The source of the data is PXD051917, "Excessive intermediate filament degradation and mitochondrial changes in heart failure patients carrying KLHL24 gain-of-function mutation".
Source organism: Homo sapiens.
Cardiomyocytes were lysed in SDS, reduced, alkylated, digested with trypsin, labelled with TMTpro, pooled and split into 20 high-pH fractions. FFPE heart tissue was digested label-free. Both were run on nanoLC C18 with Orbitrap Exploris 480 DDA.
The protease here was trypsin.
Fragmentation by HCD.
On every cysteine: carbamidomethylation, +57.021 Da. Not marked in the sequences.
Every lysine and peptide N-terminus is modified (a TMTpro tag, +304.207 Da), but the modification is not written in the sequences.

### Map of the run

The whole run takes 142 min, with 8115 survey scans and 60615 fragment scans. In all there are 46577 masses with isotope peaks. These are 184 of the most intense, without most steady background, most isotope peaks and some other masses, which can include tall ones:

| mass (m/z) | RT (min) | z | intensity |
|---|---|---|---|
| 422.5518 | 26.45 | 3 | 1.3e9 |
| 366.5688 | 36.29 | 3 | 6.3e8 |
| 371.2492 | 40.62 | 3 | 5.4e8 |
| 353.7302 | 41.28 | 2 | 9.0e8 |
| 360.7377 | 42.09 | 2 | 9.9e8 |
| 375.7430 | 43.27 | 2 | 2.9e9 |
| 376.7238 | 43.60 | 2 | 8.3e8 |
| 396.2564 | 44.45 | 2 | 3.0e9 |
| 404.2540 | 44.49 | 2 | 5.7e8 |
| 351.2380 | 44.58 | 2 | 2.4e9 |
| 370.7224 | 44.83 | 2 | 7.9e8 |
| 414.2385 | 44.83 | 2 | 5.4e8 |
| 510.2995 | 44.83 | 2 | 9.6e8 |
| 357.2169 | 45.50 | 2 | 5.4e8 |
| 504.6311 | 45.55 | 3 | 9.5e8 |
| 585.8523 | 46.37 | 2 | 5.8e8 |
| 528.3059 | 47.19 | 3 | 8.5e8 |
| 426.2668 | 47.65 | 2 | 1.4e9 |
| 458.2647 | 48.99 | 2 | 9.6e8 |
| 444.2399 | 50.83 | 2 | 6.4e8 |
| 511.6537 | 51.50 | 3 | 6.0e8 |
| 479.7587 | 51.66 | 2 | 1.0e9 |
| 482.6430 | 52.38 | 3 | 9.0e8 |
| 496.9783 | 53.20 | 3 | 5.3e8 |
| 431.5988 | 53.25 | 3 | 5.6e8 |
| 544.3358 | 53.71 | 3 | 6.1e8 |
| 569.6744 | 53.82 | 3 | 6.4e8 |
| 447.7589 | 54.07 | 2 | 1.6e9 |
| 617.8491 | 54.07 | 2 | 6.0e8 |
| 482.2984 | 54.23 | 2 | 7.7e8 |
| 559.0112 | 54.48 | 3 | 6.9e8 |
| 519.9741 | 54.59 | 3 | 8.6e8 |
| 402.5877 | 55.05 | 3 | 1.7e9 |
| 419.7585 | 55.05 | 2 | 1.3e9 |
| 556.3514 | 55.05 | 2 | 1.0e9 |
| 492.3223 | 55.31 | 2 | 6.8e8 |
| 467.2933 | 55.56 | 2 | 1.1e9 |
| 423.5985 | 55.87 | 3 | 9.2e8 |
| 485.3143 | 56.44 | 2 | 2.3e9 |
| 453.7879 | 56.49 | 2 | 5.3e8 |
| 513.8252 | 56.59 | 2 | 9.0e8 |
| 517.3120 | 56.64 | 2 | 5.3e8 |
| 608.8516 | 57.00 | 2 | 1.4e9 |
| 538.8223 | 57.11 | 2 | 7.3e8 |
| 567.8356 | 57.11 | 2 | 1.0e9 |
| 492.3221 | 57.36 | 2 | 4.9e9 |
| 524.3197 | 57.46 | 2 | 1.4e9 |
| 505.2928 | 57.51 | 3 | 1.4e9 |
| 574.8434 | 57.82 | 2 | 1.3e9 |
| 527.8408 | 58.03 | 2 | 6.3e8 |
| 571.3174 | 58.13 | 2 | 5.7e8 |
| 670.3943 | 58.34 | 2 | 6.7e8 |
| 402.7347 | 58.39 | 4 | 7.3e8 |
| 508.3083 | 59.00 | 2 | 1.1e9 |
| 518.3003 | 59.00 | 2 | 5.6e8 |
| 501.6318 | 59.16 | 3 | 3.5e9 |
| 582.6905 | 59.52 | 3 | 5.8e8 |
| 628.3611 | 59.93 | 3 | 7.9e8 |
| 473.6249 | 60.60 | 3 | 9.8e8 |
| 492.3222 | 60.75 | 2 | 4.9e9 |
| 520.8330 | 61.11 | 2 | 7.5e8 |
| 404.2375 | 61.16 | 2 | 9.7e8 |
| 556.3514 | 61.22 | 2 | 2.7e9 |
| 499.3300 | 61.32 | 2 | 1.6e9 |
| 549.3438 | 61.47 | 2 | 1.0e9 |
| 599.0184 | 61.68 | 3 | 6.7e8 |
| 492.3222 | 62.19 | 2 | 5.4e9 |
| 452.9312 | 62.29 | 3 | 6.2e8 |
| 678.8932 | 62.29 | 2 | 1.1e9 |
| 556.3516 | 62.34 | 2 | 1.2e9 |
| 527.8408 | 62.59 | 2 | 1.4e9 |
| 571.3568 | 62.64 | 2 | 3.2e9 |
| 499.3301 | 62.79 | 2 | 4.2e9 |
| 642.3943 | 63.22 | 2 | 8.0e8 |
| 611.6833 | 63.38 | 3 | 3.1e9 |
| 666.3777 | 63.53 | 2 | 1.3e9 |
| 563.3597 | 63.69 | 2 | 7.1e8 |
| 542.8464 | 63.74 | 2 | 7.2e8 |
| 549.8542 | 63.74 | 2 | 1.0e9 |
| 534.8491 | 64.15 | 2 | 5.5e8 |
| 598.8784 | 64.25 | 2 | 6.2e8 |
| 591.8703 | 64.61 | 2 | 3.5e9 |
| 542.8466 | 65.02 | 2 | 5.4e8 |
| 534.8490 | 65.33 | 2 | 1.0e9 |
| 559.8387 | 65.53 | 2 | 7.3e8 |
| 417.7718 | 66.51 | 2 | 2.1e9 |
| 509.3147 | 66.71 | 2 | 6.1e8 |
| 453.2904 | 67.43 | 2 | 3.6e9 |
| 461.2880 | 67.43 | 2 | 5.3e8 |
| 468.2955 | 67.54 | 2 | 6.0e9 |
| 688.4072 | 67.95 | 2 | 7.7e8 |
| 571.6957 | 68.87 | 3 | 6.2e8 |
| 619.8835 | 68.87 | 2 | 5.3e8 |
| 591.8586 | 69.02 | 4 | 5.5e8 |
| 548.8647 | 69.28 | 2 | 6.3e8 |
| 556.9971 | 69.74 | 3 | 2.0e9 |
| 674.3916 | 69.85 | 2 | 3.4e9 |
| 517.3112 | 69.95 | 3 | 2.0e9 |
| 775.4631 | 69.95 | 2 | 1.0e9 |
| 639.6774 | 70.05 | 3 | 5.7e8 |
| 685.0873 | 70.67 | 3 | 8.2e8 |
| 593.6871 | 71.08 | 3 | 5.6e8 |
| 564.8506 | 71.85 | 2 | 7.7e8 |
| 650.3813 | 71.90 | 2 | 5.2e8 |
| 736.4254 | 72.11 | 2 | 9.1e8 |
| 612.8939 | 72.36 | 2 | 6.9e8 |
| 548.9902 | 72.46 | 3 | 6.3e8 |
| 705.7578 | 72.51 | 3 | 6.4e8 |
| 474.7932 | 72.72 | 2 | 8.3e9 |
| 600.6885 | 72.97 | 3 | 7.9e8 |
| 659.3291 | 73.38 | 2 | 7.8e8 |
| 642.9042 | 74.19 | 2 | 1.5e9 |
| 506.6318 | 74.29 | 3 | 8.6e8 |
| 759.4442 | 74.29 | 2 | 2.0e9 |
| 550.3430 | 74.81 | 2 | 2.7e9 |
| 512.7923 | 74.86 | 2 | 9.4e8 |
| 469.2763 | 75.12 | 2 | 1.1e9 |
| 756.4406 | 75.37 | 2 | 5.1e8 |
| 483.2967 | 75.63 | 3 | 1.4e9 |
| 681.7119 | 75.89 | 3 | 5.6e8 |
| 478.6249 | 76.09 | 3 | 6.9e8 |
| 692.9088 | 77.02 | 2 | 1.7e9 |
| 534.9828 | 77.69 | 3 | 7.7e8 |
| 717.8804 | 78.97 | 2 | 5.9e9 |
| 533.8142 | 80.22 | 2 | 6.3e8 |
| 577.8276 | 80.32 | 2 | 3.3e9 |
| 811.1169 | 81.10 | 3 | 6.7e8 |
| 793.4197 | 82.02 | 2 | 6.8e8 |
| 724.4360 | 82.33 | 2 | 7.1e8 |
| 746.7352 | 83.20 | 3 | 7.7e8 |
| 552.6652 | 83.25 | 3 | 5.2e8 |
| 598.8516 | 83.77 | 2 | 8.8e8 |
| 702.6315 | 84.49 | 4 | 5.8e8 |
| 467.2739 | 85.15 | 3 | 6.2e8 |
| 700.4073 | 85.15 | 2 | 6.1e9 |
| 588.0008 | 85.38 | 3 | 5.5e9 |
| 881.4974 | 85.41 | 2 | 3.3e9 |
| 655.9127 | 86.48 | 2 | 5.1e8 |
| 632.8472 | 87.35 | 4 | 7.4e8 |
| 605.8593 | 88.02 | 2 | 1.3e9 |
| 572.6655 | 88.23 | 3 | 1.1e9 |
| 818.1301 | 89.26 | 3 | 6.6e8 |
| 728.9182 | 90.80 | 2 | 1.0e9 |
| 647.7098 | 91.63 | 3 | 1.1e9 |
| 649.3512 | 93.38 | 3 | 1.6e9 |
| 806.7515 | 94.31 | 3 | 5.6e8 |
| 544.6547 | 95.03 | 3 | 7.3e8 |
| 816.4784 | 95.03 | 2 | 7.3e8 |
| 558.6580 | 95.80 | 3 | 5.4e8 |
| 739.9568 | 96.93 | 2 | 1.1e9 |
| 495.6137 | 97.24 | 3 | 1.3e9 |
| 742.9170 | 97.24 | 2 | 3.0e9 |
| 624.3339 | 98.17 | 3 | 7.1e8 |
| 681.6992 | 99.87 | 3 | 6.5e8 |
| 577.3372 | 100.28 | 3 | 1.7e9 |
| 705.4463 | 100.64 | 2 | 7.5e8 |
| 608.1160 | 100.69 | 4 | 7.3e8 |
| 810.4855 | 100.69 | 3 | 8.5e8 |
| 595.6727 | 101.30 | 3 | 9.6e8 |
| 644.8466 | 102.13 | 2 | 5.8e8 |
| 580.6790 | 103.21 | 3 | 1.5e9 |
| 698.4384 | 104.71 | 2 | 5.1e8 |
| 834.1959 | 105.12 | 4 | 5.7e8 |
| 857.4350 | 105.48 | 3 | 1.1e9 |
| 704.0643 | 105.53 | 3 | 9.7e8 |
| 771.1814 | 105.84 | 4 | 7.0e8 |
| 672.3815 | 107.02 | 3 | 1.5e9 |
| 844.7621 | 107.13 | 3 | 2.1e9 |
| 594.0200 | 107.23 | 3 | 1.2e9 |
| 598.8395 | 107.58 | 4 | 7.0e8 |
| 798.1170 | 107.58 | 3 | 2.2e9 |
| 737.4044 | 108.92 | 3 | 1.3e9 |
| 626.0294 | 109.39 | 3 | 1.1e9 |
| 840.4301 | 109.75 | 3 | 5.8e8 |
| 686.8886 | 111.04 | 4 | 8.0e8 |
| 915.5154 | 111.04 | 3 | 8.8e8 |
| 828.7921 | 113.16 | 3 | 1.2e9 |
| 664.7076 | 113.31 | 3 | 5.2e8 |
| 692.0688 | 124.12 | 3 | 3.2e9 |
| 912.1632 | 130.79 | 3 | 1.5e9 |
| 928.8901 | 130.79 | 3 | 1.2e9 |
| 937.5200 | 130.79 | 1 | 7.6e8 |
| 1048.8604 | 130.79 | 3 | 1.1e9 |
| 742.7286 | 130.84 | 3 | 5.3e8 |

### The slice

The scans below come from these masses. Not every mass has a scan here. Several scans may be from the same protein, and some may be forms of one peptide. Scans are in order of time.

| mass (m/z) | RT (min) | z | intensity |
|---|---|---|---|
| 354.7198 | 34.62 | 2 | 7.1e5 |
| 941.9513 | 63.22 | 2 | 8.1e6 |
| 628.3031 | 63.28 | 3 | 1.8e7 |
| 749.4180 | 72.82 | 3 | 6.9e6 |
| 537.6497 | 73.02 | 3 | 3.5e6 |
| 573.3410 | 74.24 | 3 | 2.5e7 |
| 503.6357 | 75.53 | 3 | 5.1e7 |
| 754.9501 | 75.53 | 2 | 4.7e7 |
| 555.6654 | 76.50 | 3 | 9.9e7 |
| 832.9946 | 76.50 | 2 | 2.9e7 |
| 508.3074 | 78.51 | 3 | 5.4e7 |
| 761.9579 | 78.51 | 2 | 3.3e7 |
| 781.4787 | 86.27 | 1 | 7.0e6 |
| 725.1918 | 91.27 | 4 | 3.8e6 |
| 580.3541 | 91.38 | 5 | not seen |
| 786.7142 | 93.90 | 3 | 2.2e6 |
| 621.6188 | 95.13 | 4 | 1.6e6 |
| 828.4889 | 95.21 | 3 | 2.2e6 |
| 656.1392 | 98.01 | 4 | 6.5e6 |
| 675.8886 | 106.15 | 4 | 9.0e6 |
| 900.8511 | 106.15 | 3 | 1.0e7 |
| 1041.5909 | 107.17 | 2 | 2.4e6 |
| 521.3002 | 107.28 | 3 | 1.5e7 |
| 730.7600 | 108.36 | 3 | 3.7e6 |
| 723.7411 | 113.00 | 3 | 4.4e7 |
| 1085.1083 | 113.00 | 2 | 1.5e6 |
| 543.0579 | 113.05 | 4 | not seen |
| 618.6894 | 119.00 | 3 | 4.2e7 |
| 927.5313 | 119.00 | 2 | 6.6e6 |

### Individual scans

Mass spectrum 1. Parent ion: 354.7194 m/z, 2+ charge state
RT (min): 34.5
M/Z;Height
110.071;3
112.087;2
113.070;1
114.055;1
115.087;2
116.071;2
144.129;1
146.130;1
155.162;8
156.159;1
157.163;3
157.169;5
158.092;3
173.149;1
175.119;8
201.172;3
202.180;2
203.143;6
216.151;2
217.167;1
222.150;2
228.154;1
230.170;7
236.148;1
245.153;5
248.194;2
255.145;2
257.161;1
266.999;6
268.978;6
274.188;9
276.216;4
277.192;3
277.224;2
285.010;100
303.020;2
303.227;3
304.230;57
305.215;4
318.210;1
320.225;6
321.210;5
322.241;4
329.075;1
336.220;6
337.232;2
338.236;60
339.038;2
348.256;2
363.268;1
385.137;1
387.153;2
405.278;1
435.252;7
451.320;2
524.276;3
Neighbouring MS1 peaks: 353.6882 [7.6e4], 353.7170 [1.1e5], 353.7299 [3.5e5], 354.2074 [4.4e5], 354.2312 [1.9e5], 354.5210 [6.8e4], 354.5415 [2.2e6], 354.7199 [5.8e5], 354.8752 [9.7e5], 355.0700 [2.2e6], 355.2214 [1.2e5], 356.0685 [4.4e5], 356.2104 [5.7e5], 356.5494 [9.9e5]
Suggested sequence: no peptide assigned

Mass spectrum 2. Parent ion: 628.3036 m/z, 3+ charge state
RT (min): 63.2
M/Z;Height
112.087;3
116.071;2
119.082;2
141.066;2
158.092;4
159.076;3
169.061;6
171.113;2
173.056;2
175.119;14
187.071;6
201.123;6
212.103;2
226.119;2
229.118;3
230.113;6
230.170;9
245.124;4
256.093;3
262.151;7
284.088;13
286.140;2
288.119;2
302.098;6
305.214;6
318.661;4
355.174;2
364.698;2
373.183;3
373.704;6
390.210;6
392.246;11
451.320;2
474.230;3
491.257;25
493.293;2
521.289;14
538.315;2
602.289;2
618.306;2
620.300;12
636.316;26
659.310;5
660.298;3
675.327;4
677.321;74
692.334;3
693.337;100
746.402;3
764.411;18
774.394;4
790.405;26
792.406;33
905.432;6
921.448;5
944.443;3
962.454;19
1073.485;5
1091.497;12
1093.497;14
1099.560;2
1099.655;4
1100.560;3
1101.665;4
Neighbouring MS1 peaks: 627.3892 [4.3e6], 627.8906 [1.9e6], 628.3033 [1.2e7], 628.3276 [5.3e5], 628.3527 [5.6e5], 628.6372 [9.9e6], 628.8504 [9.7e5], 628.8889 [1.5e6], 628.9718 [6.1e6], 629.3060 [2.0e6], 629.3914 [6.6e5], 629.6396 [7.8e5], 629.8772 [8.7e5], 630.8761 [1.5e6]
Suggested sequence: SEDGVEGDLGETQSR
Reliability: secure
Lower-ranked matches: none in contention
Protein: Neuroblast differentiation-associated protein AHNAK (AHNAK, Q09666)
Assignments:
ion	m/z
immonium R-NH3	112.087
y1-NH3+	158.092
internal EG-CO	159.076
internal EG-H2O	169.061
internal LG	171.113
internal DG	173.056
y1+	175.119
internal EG	187.071
internal VE-CO	201.123
internal TQ-H2O	212.103
internal VE	229.118
internal TQ	230.113
y2-NH3+	245.124
y2+	262.151
internal EDG-H2O	284.088
internal GVE	286.140
internal GET	288.119
internal EDG	302.098
cleaved tag	305.214
y3-NH3+	373.183
y3+	390.210
b1+	392.246
y4-NH3+	474.230
y4+	491.257
a2+	493.293
b2+	521.289
y5-H2O+	602.289
b3-H2O+	618.306
y5+	620.300
b3+	636.316
y6-H2O+	659.310
y6-NH3+	660.298
b4-H2O+	675.327
y6+	677.321
b4+	693.337
a5+	764.411
b5-H2O+	774.394
y7+	790.405
b5+	792.406
y8+	905.432
b6+	921.448
y9-H2O+	944.443
y9+	962.454
y10-H2O+	1073.485
y10+	1091.497
b8+	1093.497

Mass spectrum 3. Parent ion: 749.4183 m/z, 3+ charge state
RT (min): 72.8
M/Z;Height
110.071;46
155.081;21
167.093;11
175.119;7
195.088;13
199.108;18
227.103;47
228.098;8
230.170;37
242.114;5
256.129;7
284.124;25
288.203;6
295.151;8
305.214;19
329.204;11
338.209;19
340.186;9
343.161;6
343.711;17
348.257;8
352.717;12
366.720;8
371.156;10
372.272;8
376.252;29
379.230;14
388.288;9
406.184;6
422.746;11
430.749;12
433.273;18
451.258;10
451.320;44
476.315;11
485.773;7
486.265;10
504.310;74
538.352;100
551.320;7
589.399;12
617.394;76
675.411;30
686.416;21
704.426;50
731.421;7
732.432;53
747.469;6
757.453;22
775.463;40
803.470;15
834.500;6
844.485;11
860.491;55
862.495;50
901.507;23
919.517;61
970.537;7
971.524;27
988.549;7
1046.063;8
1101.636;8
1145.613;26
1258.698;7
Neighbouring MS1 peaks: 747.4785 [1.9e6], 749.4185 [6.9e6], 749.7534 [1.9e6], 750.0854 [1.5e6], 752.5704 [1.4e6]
Suggested sequence: AGAISASGPELQGAGHSK
Reliability: secure
Lower-ranked matches: none in contention
Protein: Neuroblast differentiation-associated protein AHNAK (AHNAK, Q09666)
Assignments:
ion	m/z
immonium H	110.071
internal GP	155.081
internal GH-CO	167.093
internal GH	195.088
internal PE-CO	199.108
internal PE	227.103
internal SGP	242.114
internal GPE	284.124
cleaved tag	305.214
y3-H2O++	329.204
y3++	338.209
internal PEL	340.186
a1+	348.257
y4++	366.720
internal SGPE	371.156
b1+	376.252
y6++	430.749
b2+	433.273
y1+	451.320
a3+	476.315
y7-H2O++	485.773
y7-NH3++	486.265
b3+	504.310
y2+	538.352
y8++	551.320
a4+	589.399
b4+	617.394
y3+	675.411
b5-H2O+	686.416
b5+	704.426
y4+	732.432
a6+	747.469
b6-H2O+	757.453
b6+	775.463
y5+	803.470
a7+	834.500
b7-H2O+	844.485
y6+	860.491
b7+	862.495
b8-H2O+	901.507
b8+	919.517
y7-H2O+	970.537
y7-NH3+	971.524
y7+	988.549
y8+	1101.636
b10+	1145.613
b11+	1258.698

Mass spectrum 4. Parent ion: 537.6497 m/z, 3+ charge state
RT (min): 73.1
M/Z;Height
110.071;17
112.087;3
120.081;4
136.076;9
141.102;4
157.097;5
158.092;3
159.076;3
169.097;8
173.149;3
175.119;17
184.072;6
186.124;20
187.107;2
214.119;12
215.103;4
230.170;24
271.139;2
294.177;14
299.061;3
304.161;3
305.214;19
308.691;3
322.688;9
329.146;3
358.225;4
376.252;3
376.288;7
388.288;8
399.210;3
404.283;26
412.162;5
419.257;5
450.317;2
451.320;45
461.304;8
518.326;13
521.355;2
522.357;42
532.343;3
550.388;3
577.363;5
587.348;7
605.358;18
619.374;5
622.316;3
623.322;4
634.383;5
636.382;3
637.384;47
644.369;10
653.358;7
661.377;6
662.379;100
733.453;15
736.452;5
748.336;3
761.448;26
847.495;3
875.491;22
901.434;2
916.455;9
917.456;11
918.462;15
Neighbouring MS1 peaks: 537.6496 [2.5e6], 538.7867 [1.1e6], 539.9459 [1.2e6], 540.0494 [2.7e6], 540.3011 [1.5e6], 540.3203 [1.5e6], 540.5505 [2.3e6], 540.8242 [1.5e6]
Suggested sequence: VGGSGVNVN(deam)AK
Reliability: secure
Lower-ranked matches: none in contention
Protein: Neuroblast differentiation-associated protein AHNAK (AHNAK, Q09666)
Assignments:
ion	m/z
internal GV	157.097
internal VN-CO	186.124
internal VN(deam)-CO	187.107
internal VN	214.119
internal VN(deam)	215.103
internal GVN	271.139
cleaved tag	305.214
internal NVN(deam)	329.146
a1+	376.288
b1+	404.283
y1+	451.320
b2+	461.304
b3+	518.326
y2+	522.357
a4+	577.363
b4-H2O+	587.348
b4+	605.358
y3-H2O+	619.374
a5+	634.383
y3+	637.384
b5-H2O+	644.369
b5+	662.379
a6+	733.453
y4+	736.452
b6+	761.448
a7+	847.495
b7+	875.491

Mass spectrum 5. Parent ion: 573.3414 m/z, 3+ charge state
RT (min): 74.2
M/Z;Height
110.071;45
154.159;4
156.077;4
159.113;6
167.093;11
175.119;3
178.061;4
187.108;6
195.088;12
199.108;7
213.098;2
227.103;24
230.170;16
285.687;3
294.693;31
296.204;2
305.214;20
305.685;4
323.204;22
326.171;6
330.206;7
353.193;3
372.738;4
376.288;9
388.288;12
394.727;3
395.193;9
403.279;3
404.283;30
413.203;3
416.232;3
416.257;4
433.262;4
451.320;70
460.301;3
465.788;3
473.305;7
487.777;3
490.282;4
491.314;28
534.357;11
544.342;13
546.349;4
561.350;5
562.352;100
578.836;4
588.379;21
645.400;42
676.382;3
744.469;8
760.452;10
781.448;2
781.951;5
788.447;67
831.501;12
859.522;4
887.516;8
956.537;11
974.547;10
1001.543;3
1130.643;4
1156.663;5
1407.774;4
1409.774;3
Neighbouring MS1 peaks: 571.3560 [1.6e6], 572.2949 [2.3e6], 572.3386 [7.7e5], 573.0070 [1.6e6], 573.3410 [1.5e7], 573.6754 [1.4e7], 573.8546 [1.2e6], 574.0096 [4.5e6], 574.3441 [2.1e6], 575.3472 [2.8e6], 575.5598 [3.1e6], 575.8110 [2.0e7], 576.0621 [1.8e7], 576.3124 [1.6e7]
Suggested sequence: VSAPEVSVGHK
Reliability: secure
Lower-ranked matches: none in contention
Protein: Neuroblast differentiation-associated protein AHNAK (AHNAK, Q09666)
Assignments:
ion	m/z
immonium H	110.071
internal VS-CO	159.113
internal GH-CO	167.093
internal VS	187.108
internal GH	195.088
internal PE-CO	199.108
internal PE	227.103
y2++	294.693
cleaved tag	305.214
y3++	323.204
internal PEV	326.171
y4++	372.738
a1+	376.288
b1+	404.283
internal PEVS	413.203
y5++	416.257
y1+	451.320
y6++	465.788
b2-H2O+	473.305
b2+	491.314
a3+	534.357
b3-H2O+	544.342
b3+	562.352
y8++	578.836
y2+	588.379
y3+	645.400
y4+	744.469
a5+	760.452
b5+	788.447
y5+	831.501
a6+	859.522
b6+	887.516
b7-H2O+	956.537
b7+	974.547
b9+	1130.643
y8+	1156.663

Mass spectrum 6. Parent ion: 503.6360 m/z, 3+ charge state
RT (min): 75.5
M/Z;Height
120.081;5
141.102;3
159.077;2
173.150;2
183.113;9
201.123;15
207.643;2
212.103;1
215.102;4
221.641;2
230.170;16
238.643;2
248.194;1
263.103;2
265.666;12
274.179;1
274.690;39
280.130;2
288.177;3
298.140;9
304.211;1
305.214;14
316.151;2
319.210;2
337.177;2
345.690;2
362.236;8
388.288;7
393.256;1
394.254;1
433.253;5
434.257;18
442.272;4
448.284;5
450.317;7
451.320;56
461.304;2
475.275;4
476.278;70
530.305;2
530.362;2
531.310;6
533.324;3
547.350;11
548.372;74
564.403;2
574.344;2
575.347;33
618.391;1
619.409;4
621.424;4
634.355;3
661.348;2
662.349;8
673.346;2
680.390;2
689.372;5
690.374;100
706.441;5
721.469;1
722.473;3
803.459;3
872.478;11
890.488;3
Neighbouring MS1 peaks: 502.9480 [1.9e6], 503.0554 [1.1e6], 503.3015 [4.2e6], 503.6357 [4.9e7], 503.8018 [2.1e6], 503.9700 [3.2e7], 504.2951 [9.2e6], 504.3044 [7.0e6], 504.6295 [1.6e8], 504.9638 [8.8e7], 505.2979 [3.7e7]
Suggested sequence: GNVDISAPK
Reliability: secure
Lower-ranked matches: none in contention
Protein: Neuroblast differentiation-associated protein AHNAK (AHNAK, Q09666)
Assignments:
ion	m/z
internal SA	159.077
internal IS-H2O	183.113
internal IS	201.123
internal VD	215.102
y2++	274.690
internal DIS-H2O	298.140
cleaved tag	305.214
internal DIS	316.151
b1+	362.236
a2+	448.284
y1+	451.320
b2+	476.278
y2-H2O+	530.362
a3+	547.350
y2+	548.372
b3+	575.347
y3+	619.409
b4-NH3+	673.346
b4+	690.374
y4+	706.441
b5+	803.459
b6-H2O+	872.478
b6+	890.488

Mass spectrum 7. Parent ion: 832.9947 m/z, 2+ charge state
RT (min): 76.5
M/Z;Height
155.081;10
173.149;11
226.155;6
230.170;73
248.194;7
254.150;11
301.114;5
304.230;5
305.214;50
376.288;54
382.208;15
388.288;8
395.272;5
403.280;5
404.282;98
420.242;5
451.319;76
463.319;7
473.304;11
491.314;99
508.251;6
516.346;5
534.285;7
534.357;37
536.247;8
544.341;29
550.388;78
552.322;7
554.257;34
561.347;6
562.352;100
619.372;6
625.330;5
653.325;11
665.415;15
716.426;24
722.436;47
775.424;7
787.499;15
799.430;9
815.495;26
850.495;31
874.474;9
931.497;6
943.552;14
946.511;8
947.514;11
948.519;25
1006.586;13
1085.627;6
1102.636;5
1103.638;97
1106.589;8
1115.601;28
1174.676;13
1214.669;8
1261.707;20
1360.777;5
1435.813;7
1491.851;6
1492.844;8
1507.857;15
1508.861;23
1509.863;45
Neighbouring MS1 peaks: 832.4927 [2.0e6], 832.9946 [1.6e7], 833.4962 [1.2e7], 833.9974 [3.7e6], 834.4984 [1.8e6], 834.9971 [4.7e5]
Suggested sequence: VSAPGVQGDVK
Reliability: secure
Lower-ranked matches: none in contention
Protein: Neuroblast differentiation-associated protein AHNAK (AHNAK, Q09666)
Assignments:
ion	m/z
internal PG	155.081
internal PGV	254.150
internal QGD	301.114
cleaved tag	305.214
a1+	376.288
internal PGVQ	382.208
b1+	404.282
y1+	451.319
a2+	463.319
b2-H2O+	473.304
b2+	491.314
a3+	534.357
b3-H2O+	544.341
y2+	550.388
y8++	552.322
internal PGVQGD	554.257
b3+	562.352
y3+	665.415
b5+	716.426
y4+	722.436
a6+	787.499
b6+	815.495
y5+	850.495
b7+	943.552
y7+	1006.586
y8-H2O+	1085.627
y8+	1103.638
b9+	1115.601
y9+	1174.676
b10+	1214.669
y10+	1261.707

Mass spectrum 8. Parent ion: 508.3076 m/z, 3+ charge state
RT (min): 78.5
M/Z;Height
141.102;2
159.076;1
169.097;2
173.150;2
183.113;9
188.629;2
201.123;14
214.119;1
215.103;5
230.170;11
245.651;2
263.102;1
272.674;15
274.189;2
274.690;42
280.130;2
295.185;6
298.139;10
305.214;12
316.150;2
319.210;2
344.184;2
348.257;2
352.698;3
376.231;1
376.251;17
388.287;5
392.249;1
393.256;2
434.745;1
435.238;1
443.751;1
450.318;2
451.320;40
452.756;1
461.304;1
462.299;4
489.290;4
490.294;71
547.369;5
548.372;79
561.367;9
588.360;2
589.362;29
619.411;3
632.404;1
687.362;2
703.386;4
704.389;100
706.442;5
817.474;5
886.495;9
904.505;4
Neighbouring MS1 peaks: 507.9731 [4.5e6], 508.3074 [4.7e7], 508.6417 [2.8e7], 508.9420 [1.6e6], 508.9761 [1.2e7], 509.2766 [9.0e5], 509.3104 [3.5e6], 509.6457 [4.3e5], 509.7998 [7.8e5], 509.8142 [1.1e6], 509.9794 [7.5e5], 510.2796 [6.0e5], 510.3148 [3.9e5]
Suggested sequence: ANVDISAPK
Reliability: secure
Lower-ranked matches: none in contention
Protein: Neuroblast differentiation-associated protein AHNAK (AHNAK, Q09666)
Assignments:
ion	m/z
internal AP-CO	141.102
internal SA	159.076
internal AP	169.097
internal IS-H2O	183.113
internal IS	201.123
internal NV	214.119
internal VD	215.103
y2++	274.690
internal DIS-H2O	298.139
cleaved tag	305.214
internal DIS	316.150
a1+	348.257
b1+	376.251
y1+	451.320
a2+	462.299
b2+	490.294
y2+	548.372
a3+	561.367
b3+	589.362
y3+	619.411
b4-NH3+	687.362
b4+	704.389
y4+	706.442
b5+	817.474
b6-H2O+	886.495
b6+	904.505

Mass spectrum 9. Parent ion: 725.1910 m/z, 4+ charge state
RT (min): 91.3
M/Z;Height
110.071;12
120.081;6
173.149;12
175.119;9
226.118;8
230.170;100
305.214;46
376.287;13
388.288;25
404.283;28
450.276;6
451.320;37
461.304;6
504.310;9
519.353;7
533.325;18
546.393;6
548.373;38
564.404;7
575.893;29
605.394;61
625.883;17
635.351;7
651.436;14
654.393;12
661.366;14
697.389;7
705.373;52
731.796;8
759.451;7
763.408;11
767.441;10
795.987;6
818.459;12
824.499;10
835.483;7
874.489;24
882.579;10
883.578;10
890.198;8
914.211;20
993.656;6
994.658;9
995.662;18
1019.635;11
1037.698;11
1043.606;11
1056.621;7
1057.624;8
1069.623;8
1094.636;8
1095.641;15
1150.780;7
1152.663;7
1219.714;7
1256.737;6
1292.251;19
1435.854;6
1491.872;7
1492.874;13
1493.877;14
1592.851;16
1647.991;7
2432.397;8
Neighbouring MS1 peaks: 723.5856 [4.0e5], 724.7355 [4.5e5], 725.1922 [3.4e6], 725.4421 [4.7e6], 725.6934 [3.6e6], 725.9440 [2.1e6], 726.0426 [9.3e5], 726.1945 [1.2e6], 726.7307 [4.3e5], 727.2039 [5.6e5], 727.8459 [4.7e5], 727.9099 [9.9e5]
Suggested sequence: VEGDLKGPEVDIKGPK
Reliability: uncertain
Lower-ranked matches: VEGDLKGPEVDLKGPK (uncertain)
Protein: Neuroblast differentiation-associated protein AHNAK (AHNAK, Q09666)
Assignments, taking the likeliest candidate:
ion	m/z
cleaved tag	305.214
a1+	376.287
b1+	404.283
y1+	451.320
y4++	519.353
b2+	533.325
internal LK	546.393
y2+	548.373
y5++	575.893
y3+	605.394
b6++	625.883
b7++	654.393
b4+	705.373
y12+++	731.796
b9++	767.441
y9++	795.987
b5+	818.459
y10++	824.499
b11++	874.489
y4+	1037.698
y5+	1150.780
y10+	1647.991

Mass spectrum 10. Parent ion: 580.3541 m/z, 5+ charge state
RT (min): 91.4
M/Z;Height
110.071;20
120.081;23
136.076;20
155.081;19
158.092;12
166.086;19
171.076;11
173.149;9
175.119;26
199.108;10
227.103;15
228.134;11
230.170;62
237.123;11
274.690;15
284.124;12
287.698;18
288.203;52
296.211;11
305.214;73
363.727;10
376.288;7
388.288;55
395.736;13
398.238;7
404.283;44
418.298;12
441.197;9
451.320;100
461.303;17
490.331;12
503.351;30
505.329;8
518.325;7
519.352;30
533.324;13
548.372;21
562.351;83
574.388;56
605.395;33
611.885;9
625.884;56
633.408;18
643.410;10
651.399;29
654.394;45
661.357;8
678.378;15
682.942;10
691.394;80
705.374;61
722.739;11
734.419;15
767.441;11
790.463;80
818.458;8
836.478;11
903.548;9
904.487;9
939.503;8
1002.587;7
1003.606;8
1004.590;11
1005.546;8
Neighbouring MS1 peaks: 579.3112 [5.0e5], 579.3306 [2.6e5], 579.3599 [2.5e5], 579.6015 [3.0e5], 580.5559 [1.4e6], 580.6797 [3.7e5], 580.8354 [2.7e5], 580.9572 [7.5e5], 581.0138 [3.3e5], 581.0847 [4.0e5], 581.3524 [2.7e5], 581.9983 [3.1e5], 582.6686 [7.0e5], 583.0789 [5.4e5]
Suggested sequence: VEGDLKGPEVDIKGPK
Reliability: uncertain
Lower-ranked matches: VEGDLKGPEVDLKGPK (uncertain)
Protein: Neuroblast differentiation-associated protein AHNAK (AHNAK, Q09666)
Assignments, taking the likeliest candidate:
ion	m/z
y2++	274.690
internal GPE	284.124
cleaved tag	305.214
a1+	376.288
b1+	404.283
internal PEVD	441.197
y1+	451.320
a2+	505.329
y4++	519.352
b2+	533.324
y2+	548.372
a3+	562.351
y3+	605.395
b6++	625.884
y6++	633.408
b7++	654.394
y7++	682.942
b4+	705.374
b9++	767.441
a5+	790.463
b5+	818.458

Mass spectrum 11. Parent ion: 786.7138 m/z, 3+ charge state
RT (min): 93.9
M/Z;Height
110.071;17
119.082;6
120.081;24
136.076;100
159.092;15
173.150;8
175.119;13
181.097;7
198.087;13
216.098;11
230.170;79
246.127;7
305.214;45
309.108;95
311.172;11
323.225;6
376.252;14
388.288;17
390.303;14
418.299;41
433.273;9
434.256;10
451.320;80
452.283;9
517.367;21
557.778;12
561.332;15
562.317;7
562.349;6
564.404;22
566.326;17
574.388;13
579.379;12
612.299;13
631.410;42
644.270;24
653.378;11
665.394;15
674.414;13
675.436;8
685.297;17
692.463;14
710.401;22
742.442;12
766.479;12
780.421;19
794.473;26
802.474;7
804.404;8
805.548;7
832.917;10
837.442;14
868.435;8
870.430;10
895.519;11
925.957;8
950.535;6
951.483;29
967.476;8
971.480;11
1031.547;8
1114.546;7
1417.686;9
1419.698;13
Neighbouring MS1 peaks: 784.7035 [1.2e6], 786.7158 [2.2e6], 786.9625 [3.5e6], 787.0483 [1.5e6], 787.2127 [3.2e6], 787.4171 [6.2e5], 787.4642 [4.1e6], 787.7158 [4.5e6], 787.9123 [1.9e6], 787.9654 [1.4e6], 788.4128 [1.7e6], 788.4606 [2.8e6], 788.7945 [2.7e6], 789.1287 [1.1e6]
Suggested sequence: FNVDGNYCLTCGSDK
Reliability: secure
Lower-ranked matches: none in contention
Protein: WD repeat domain-containing protein 83 (WDR83, Q9BRX9)
Assignments:
ion	m/z
immonium F	120.081
immonium Y	136.076
cleaved tag	305.214
y1+	451.320
b1+	452.283
b2+	566.326
y3+	653.378
b3+	665.394
y4+	710.401
b4+	780.421
b5+	837.442
y5+	870.430
b6+	951.483
y6+	971.480
b7+	1114.546

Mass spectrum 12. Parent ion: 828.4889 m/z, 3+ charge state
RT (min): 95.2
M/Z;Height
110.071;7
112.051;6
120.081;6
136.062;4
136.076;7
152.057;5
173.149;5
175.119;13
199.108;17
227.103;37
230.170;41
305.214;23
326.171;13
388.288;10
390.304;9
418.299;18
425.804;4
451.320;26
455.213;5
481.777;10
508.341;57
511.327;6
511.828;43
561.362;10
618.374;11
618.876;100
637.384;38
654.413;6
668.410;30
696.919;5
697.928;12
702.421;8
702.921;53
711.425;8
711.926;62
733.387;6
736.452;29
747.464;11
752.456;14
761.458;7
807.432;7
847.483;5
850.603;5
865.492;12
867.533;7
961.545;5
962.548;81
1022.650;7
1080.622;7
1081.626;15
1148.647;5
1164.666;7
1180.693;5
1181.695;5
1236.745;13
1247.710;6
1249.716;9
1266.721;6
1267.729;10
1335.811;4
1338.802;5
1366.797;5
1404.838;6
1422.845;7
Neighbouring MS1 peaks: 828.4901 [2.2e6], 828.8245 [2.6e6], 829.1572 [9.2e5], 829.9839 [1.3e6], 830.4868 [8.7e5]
Suggested sequence: IKGDVDVSVPEVEGK
Reliability: secure
Lower-ranked matches: none in contention
Protein: Neuroblast differentiation-associated protein AHNAK (AHNAK, Q09666)
Assignments:
ion	m/z
internal PE-CO	199.108
internal PE	227.103
cleaved tag	305.214
internal VPE	326.171
a1+	390.304
b1+	418.299
b2++	425.804
y1+	451.320
internal PEVE	455.213
y6++	481.777
y2+	508.341
b4++	511.828
b5++	561.362
b6++	618.876
y3+	637.384
b7++	668.410
b8-H2O++	702.921
b8++	711.926
y4+	736.452
b9-H2O++	752.456
b9++	761.458
y5-H2O+	847.483
b2+	850.603
y5+	865.492
y6+	962.548
b4+	1022.650
y8+	1148.647
b6+	1236.745
y9+	1247.710
b7+	1335.811
b8-H2O+	1404.838
b8+	1422.845

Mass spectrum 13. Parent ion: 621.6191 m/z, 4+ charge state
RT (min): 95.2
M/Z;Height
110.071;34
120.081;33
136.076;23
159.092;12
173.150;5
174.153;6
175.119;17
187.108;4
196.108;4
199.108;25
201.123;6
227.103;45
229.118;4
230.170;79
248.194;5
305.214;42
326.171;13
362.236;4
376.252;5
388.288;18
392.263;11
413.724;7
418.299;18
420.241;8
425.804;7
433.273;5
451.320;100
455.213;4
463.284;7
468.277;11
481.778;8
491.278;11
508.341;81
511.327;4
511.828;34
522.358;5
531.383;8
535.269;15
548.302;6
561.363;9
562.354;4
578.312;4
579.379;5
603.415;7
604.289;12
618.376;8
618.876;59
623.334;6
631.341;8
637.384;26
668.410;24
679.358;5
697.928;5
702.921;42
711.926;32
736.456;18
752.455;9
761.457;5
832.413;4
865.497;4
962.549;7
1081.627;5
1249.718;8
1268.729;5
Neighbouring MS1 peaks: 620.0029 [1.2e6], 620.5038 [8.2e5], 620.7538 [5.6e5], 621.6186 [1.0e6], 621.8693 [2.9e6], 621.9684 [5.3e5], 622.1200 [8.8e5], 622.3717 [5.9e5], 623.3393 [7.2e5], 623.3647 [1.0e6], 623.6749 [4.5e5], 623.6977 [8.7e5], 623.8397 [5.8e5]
Same neutral mass as scan 12, in a different charge state and at about the same time. Shared peaks include scan 12's b9++, y1+, y2+, y3+, y4+, y5+, y6+ and y6++.
Suggested sequence: IKGDVDVSVPEVEGK
Reliability: secure
Lower-ranked matches: none in contention
Protein: Neuroblast differentiation-associated protein AHNAK (AHNAK, Q09666)
Assignments:
ion	m/z
internal VS	187.108
internal PE-CO	199.108
internal EV-CO	201.123
internal PE	227.103
internal EV	229.118
cleaved tag	305.214
internal VPE	326.171
b1+	418.299
b2++	425.804
y1+	451.320
internal PEVE	455.213
y6++	481.778
y2+	508.341
b4++	511.828
b5++	561.363
b6++	618.876
y3+	637.384
b7++	668.410
b8-H2O++	702.921
b8++	711.926
y4+	736.456
b9-H2O++	752.455
b9++	761.457
y5+	865.497
y6+	962.549

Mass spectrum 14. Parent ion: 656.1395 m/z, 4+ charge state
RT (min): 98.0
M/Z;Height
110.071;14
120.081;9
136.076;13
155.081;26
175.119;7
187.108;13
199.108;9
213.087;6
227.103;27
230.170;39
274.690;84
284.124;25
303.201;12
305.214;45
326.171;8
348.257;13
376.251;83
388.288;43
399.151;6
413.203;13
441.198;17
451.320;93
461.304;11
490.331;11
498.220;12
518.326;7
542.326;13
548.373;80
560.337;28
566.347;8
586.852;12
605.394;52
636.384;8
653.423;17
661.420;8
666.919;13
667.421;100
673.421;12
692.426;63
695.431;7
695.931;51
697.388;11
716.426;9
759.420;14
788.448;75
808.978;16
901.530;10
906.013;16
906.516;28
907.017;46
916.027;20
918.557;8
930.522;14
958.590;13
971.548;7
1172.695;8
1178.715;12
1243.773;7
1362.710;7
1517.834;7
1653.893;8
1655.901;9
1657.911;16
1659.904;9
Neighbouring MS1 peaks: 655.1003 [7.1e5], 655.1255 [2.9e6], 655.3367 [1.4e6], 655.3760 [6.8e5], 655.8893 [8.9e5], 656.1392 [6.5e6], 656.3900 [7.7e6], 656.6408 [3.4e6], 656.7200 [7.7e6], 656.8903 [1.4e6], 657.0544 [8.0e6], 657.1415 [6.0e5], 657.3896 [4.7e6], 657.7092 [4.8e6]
Suggested sequence: APSLDIKGPEVDVSGPK
Reliability: secure
Lower-ranked matches: none in contention
Protein: Neuroblast differentiation-associated protein AHNAK (AHNAK, Q09666)
Assignments:
ion	m/z
internal GP	155.081
internal VS	187.108
internal PE-CO	199.108
internal PE	227.103
y2++	274.690
internal GPE	284.124
y3++	303.201
cleaved tag	305.214
internal PEV	326.171
a1+	348.257
b1+	376.251
internal PSLD	413.203
internal PEVD	441.198
y1+	451.320
internal KG	490.331
b3-H2O+	542.326
y2+	548.373
b3+	560.337
y3+	605.394
internal DIK	661.420
b7++	667.421
b4+	673.421
y4+	692.426
b8++	695.931
internal KGPE	716.426
b5+	788.448
b10++	808.978
b6+	901.530
y6+	906.516
b12-H2O++	907.017
b12++	916.027
internal PSLDIK	958.590

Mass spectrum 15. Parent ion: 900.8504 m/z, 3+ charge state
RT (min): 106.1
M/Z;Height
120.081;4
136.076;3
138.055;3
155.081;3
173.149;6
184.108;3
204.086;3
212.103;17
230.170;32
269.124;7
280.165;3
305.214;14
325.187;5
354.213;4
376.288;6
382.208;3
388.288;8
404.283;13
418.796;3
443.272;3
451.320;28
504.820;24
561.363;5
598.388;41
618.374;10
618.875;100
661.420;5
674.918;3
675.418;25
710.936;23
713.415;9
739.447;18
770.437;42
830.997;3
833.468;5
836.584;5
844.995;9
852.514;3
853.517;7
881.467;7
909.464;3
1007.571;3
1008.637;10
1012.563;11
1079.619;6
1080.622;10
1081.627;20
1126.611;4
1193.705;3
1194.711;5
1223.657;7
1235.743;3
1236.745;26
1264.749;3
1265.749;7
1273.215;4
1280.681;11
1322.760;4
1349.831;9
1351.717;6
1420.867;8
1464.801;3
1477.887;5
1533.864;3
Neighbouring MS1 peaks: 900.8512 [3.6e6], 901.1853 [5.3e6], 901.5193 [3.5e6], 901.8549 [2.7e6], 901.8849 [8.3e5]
Suggested sequence: VKGDLDIAGPNLEGDFK
Reliability: secure
Lower-ranked matches: none in contention
Protein: Neuroblast differentiation-associated protein AHNAK (AHNAK, Q09666)
Assignments:
ion	m/z
immonium F	120.081
internal GP	155.081
internal PN-CO	184.108
internal PN	212.103
internal GPN	269.124
cleaved tag	305.214
internal PNL	325.187
a1+	376.288
internal GPNL	382.208
b1+	404.283
b2++	418.796
y1+	451.320
b4++	504.820
b5++	561.363
y2+	598.388
b6++	618.875
b7++	675.418
b8++	710.936
y3+	713.415
b9++	739.447
y4+	770.437
b2+	836.584
b11++	844.995
y5-H2O+	881.467
b4+	1008.637
y6+	1012.563
y7+	1126.611
y8+	1223.657
b6+	1236.745
y9+	1280.681
b7+	1349.831
y10+	1351.717
b8+	1420.867
y11+	1464.801
b9+	1477.887

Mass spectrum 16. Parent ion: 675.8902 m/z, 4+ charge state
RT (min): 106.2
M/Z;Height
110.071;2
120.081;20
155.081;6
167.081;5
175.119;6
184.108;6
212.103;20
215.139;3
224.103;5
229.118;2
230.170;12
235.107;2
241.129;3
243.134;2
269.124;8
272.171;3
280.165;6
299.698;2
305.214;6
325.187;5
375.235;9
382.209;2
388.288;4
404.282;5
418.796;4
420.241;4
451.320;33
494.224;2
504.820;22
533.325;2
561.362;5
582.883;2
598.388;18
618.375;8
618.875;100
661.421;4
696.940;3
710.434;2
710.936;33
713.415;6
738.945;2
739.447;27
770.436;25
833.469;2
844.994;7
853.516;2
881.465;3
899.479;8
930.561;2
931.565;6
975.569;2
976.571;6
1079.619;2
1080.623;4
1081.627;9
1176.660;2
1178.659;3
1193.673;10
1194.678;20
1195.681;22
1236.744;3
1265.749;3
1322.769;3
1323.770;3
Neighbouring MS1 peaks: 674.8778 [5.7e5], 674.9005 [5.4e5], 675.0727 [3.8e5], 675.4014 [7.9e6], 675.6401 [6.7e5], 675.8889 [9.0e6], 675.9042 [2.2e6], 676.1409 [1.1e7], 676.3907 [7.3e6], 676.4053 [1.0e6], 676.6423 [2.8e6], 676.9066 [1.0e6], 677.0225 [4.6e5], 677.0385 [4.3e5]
Same neutral mass as scan 15, at another charge and at about the same time. The peaks in common include that scan's b6++, b8++, b9++, b11++, y1+, y2+, y3+ and y4+.
Suggested sequence: VKGDLDIAGPNLEGDFK
Reliability: secure
Lower-ranked matches: none in contention
Protein: Neuroblast differentiation-associated protein AHNAK (AHNAK, Q09666)
Assignments:
ion	m/z
immonium F	120.081
internal GP	155.081
internal PN-CO	184.108
internal PN	212.103
internal LE-CO	215.139
internal DL	229.118
internal LE	243.134
internal GPN	269.124
y2++	299.698
cleaved tag	305.214
internal PNL	325.187
internal GPNL	382.209
b1+	404.282
b2++	418.796
y1+	451.320
b4++	504.820
b5++	561.362
y2+	598.388
b6++	618.875
b8++	710.936
y3+	713.415
b9++	739.447
y4+	770.436
b11++	844.994
y5-H2O+	881.465
y5+	899.479
b6+	1236.744

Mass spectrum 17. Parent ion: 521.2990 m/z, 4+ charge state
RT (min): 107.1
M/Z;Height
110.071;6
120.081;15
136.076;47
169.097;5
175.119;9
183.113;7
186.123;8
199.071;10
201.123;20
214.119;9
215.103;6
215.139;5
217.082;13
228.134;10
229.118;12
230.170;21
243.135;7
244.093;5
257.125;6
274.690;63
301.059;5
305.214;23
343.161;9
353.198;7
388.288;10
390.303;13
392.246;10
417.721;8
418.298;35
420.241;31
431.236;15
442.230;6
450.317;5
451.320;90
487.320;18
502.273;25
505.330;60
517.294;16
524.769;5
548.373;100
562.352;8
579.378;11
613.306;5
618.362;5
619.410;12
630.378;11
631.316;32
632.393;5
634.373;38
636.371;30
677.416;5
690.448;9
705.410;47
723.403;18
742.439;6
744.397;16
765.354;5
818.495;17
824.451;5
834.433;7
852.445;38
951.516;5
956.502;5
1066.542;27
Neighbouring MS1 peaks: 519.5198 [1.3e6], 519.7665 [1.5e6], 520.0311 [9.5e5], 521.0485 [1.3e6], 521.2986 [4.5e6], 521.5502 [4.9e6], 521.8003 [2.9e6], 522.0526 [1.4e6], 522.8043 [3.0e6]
Suggested sequence: ISMSEVDLNVAAPK
Reliability: secure
Lower-ranked matches: none in contention
Protein: Neuroblast differentiation-associated protein AHNAK (AHNAK, Q09666)
Assignments:
ion	m/z
internal AP	169.097
internal NV-CO	186.123
internal SE-H2O	199.071
internal EV-CO	201.123
internal NV	214.119
internal VD	215.103
internal SE	217.082
internal LN	228.134
internal EV	229.118
y2++	274.690
cleaved tag	305.214
internal DLN	343.161
a1+	390.303
b1+	418.298
internal VDLN	442.230
y1+	451.320
b2-H2O+	487.320
b2+	505.330
y2+	548.373
b3-H2O+	618.362
y3+	619.410
b3+	636.371
y4+	690.448
b4+	723.403
a5+	824.451
b5-H2O+	834.433
b5+	852.445
b6+	951.516
b7+	1066.542
Further peaks fit a co-eluting peptide: SIEALLEAGQAR/3 at m/z 521.30, with y1+ 175.119, y4+ 431.236, y5+ 502.273, y6+ 631.316, b3+ 634.373, b4+ 705.410, y7+ 744.397, b5+ 818.495

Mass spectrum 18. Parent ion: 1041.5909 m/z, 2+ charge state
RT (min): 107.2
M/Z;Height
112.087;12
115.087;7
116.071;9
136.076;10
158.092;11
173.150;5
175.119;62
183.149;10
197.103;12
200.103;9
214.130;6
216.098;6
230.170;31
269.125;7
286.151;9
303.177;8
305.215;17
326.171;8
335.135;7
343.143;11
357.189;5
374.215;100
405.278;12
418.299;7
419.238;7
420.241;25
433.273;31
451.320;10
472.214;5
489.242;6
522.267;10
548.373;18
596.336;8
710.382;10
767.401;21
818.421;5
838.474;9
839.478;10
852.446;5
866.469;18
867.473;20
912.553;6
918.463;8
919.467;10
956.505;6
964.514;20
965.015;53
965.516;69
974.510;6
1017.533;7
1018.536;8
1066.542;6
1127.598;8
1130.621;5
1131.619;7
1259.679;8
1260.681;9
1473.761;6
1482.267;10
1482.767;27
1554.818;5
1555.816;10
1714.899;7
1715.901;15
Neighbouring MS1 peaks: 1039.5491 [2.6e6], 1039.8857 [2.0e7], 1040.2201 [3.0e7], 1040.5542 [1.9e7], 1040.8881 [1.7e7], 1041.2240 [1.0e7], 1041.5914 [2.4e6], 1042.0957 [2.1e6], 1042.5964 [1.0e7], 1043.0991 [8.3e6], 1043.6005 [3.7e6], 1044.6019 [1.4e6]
The same neutral mass as scan 17, in a different charge state and at about the same time. Recurring here: scan 17's b1+, b5+, b7+, y1+ and y2+.
Suggested sequence: ISMSEVDLNVAAPK
Reliability: probable
Lower-ranked matches: none in contention
Protein: Neuroblast differentiation-associated protein AHNAK (AHNAK, Q09666)
Assignments:
ion	m/z
cleaved tag	305.215
b1+	418.299
y1+	451.320
y2+	548.373
b5+	852.446
b7+	1066.542

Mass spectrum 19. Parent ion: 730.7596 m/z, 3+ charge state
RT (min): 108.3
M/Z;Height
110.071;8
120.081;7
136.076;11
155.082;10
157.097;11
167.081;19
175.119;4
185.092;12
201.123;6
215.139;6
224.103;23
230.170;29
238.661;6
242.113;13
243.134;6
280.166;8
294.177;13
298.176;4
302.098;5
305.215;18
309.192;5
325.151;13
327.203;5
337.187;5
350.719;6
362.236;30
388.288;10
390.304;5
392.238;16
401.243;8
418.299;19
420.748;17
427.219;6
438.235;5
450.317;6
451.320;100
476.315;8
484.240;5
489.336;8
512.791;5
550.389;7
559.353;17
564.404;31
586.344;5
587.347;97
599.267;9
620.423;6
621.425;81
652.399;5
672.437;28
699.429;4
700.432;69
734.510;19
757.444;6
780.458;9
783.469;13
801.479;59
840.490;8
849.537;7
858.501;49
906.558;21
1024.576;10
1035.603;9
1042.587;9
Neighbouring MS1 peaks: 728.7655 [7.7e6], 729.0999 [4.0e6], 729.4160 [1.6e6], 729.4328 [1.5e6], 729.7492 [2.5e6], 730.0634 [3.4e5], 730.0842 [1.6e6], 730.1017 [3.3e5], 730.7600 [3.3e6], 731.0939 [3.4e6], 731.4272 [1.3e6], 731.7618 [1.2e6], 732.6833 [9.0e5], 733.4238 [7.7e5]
Suggested sequence: GPQITGPSLEGDLGLK
Reliability: secure
Lower-ranked matches: none in contention
Protein: Neuroblast differentiation-associated protein AHNAK (AHNAK, Q09666)
Assignments:
ion	m/z
internal GP	155.082
internal PS-CO	157.097
internal PS-H2O	167.081
internal PS	185.092
internal SL	201.123
internal IT	215.139
internal GPS-H2O	224.103
internal GPS	242.113
internal LE	243.134
internal PSL-H2O	280.166
internal PSL	298.176
internal EGD	302.098
cleaved tag	305.215
b1+	362.236
internal PSLE	427.219
y1+	451.320
internal PSLEG	484.240
a3+	559.353
y2+	564.404
b3+	587.347
internal PSLEGD	599.267
y3+	621.425
a4+	672.437
b4+	700.432
y4+	734.510
b5-H2O+	783.469
b5+	801.479
b6-H2O+	840.490
y5+	849.537
b6+	858.501
y6+	906.558
b8-H2O+	1024.576
y7+	1035.603
b8+	1042.587

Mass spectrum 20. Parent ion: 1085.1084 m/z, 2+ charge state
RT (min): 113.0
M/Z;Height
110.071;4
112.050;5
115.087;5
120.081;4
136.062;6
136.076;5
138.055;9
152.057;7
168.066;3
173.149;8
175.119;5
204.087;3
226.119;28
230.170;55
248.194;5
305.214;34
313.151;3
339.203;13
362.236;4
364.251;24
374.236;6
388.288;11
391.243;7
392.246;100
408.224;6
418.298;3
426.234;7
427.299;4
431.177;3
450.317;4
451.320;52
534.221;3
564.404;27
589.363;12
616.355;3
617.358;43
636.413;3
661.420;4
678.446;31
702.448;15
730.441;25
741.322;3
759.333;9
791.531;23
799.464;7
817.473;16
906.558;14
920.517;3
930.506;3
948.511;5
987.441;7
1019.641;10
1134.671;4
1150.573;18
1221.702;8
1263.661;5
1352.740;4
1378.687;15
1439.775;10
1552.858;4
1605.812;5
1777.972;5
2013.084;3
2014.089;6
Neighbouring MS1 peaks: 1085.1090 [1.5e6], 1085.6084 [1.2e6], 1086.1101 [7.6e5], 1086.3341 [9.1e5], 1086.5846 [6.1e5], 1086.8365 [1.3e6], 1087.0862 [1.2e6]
Suggested sequence: SPQISMSDIDLNLK
Reliability: secure
Lower-ranked matches: none in contention
Protein: Neuroblast differentiation-associated protein AHNAK (AHNAK, Q09666)
Assignments:
ion	m/z
internal PQ	226.119
cleaved tag	305.214
internal PQI	339.203
a1+	364.251
b1+	392.246
internal PQIS	426.234
internal SDID	431.177
y1+	451.320
y2+	564.404
a3+	589.363
b3+	617.358
y3-NH3+	661.420
y3+	678.446
a4+	702.448
b4+	730.441
y4+	791.531
b5-H2O+	799.464
b5+	817.473
y5+	906.558
a6+	920.517
b6-H2O+	930.506
b6+	948.511
y6+	1019.641
y7+	1134.671
b8+	1150.573
y8+	1221.702
b9+	1263.661
y9+	1352.740
b10+	1378.687
y10+	1439.775
y11+	1552.858
b12+	1605.812
y13+	1777.972

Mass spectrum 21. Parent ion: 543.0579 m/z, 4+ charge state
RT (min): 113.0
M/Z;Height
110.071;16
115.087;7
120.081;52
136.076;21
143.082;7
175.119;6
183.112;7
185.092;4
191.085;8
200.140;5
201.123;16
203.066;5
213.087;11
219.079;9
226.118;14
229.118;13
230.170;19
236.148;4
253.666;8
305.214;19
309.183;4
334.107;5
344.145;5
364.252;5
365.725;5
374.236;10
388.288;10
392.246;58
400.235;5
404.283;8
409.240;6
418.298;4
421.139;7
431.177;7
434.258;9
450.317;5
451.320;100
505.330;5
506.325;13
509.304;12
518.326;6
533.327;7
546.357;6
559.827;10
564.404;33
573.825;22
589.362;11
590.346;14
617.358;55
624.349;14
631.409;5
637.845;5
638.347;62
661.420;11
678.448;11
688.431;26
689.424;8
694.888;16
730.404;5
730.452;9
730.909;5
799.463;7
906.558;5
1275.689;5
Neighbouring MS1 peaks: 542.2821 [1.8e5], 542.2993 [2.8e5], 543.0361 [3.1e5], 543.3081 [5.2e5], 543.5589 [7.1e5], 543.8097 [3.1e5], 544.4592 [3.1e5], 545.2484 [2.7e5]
The same neutral mass as scan 20, in a different charge state and at about the same time. Shared peaks include scan 20's b1+, b3+, y1+, y2+, y3+ and y5+.
Suggested sequence: SPQISMSDIDLNLK
Reliability: secure
Lower-ranked matches: none in contention
Protein: Neuroblast differentiation-associated protein AHNAK (AHNAK, Q09666)
Assignments:
ion	m/z
cleaved tag	305.214
internal MSD	334.107
internal DID	344.145
a1+	364.252
b1+	392.246
internal SMSD	421.139
internal SDID	431.177
y1+	451.320
y2+	564.404
a3+	589.362
b3+	617.358
y3-NH3+	661.420
y3+	678.448
b5-H2O+	799.463
y5+	906.558

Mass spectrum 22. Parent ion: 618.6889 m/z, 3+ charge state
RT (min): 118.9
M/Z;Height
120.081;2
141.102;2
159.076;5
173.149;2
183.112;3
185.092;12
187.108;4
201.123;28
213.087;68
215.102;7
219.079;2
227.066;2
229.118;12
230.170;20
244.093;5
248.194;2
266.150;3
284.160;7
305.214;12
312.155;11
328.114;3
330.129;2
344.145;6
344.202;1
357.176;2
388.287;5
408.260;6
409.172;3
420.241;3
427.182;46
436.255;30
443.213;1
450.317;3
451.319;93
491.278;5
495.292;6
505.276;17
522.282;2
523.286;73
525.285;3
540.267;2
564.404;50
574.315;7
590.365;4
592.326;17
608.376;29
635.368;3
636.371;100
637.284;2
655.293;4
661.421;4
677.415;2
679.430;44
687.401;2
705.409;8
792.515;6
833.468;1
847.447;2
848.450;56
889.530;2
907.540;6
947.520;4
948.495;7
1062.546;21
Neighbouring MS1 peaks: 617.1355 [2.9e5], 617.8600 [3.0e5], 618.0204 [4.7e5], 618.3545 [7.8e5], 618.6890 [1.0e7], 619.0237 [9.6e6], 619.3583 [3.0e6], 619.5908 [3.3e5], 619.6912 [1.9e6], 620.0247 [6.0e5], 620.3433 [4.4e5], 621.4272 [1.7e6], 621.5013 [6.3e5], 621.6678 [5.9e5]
Suggested sequence: MSLPDVDLDLK
Reliability: secure
Lower-ranked matches: none in contention
Protein: Neuroblast differentiation-associated protein AHNAK (AHNAK, Q09666)
Assignments:
ion	m/z
internal SL-H2O	183.112
internal PD-CO	185.092
internal DV-CO	187.108
internal SL	201.123
internal PD	213.087
internal DV	215.102
internal DL	229.118
cleaved tag	305.214
internal PDV	312.155
internal DVD	330.129
internal DLD	344.145
a1+	408.260
internal PDVD	427.182
b1+	436.255
internal DVDL	443.213
y1+	451.319
a2+	495.292
b2-H2O+	505.276
b2+	523.286
internal PDVDL	540.267
y2+	564.404
a3+	608.376
b3+	636.371
internal PDVDLD	655.293
y3-H2O+	661.421
y3+	679.430
y4+	792.515
b5+	848.450
y5-H2O+	889.530
y5+	907.540
b6+	947.520
b7+	1062.546

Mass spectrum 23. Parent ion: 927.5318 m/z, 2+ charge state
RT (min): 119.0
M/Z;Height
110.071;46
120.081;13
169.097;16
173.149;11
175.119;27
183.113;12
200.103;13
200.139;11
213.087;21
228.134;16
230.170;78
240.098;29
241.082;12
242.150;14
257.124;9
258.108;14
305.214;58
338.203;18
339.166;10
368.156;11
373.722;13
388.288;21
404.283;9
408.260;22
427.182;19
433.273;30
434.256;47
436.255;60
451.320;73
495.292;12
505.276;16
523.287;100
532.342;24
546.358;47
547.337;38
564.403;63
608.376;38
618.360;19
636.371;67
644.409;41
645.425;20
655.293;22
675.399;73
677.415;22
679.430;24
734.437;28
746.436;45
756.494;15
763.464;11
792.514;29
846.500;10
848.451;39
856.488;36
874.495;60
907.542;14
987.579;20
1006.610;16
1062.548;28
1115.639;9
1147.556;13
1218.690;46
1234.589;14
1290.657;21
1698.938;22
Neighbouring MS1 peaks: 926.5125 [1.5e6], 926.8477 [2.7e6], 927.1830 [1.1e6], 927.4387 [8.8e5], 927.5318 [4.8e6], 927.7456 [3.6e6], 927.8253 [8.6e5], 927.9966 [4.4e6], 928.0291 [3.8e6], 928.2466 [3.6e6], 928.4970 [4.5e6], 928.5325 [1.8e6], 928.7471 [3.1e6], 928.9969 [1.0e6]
The same neutral mass as scan 22, in a different charge state and at about the same time. Shared peaks include that scan's b3+, b5+, b7+, y1+, y2+, y3+, y4+ and y5+.
Suggested sequence: MSLPDVDLDLK
Reliability: secure
Lower-ranked matches: none in contention
Protein: Neuroblast differentiation-associated protein AHNAK (AHNAK, Q09666)
Assignments:
ion	m/z
cleaved tag	305.214
a1+	408.260
internal PDVD	427.182
b1+	436.255
y1+	451.320
a2+	495.292
b2-H2O+	505.276
b2+	523.287
y2+	564.403
a3+	608.376
b3-H2O+	618.360
b3+	636.371
internal PDVDLD	655.293
y3+	679.430
y4+	792.514
b5+	848.451
y5+	907.542
y6+	1006.610
b7+	1062.548
y8+	1218.690
b9+	1290.657
Further peaks fit a co-eluting peptide: ELQAQLQEQQVQVEMDMSKPDLTAALR/4 at m/z 927.75, with y1+ 175.119, b2+ 547.337, y6+ 644.409, b3+ 675.399, b4+ 746.436, y8+ 856.488, b5+ 874.495, b6+ 987.579, b7+ 1115.639

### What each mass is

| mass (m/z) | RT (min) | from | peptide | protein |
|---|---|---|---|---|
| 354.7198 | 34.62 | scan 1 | unknown | - |
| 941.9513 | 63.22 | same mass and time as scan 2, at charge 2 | SEDGVEGDLGETQSR | AHNAK |
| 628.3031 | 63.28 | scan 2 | SEDGVEGDLGETQSR | AHNAK |
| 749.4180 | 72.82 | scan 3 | AGAISASGPELQGAGHSK | AHNAK |
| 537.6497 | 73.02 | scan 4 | VGGSGVNVN(deam)AK | AHNAK |
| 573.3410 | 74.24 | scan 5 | VSAPEVSVGHK | AHNAK |
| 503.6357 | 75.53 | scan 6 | GNVDISAPK | AHNAK |
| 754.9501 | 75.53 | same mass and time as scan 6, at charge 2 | GNVDISAPK | AHNAK |
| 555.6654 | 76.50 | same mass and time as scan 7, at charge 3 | VSAPGVQGDVK | AHNAK |
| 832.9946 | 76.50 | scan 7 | VSAPGVQGDVK | AHNAK |
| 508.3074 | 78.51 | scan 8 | ANVDISAPK | AHNAK |
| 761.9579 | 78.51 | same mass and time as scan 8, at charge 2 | ANVDISAPK | AHNAK |
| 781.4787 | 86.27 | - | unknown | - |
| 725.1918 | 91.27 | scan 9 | VEGDLKGPEVDIKGPK (I or L uncertain) | AHNAK |
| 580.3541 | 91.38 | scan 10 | VEGDLKGPEVDIKGPK (I or L uncertain) | AHNAK |
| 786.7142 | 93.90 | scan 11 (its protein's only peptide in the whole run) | FNVDGNYCLTCGSDK | WDR83 (rests on one peptide) |
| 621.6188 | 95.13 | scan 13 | IKGDVDVSVPEVEGK | AHNAK |
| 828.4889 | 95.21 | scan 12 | IKGDVDVSVPEVEGK | AHNAK |
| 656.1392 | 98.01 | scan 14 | APSLDIKGPEVDVSGPK | AHNAK |
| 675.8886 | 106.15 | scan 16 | VKGDLDIAGPNLEGDFK | AHNAK |
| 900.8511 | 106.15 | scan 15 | VKGDLDIAGPNLEGDFK | AHNAK |
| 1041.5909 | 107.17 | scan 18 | ISMSEVDLNVAAPK | AHNAK |
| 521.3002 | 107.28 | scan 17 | ISMSEVDLNVAAPK | AHNAK |
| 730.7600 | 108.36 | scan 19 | GPQITGPSLEGDLGLK | AHNAK |
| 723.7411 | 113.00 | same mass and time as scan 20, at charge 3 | SPQISMSDIDLNLK | AHNAK |
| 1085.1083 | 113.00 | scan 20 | SPQISMSDIDLNLK | AHNAK |
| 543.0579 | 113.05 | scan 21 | SPQISMSDIDLNLK | AHNAK |
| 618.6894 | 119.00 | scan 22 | MSLPDVDLDLK | AHNAK |
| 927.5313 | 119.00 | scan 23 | MSLPDVDLDLK | AHNAK |

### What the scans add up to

- Scans 2, 3, 4, 5, 6, 7, 8, 9, 10, 12, 13, 14, 15, 16, 17, 18, 19, 20, 21, 22 and 23: 15 peptides of Neuroblast differentiation-associated protein AHNAK (AHNAK, Q09666). These scans cover residues 135-149, 226-243, 253-263, 331-341, 372-387, 520-530, 569-582, 1025-1033, 1067-1077, 1083-1091, 2467-2481, 2604-2619, 3324-3340, 3429-3445 and 4516-4529 of its 5890 residues.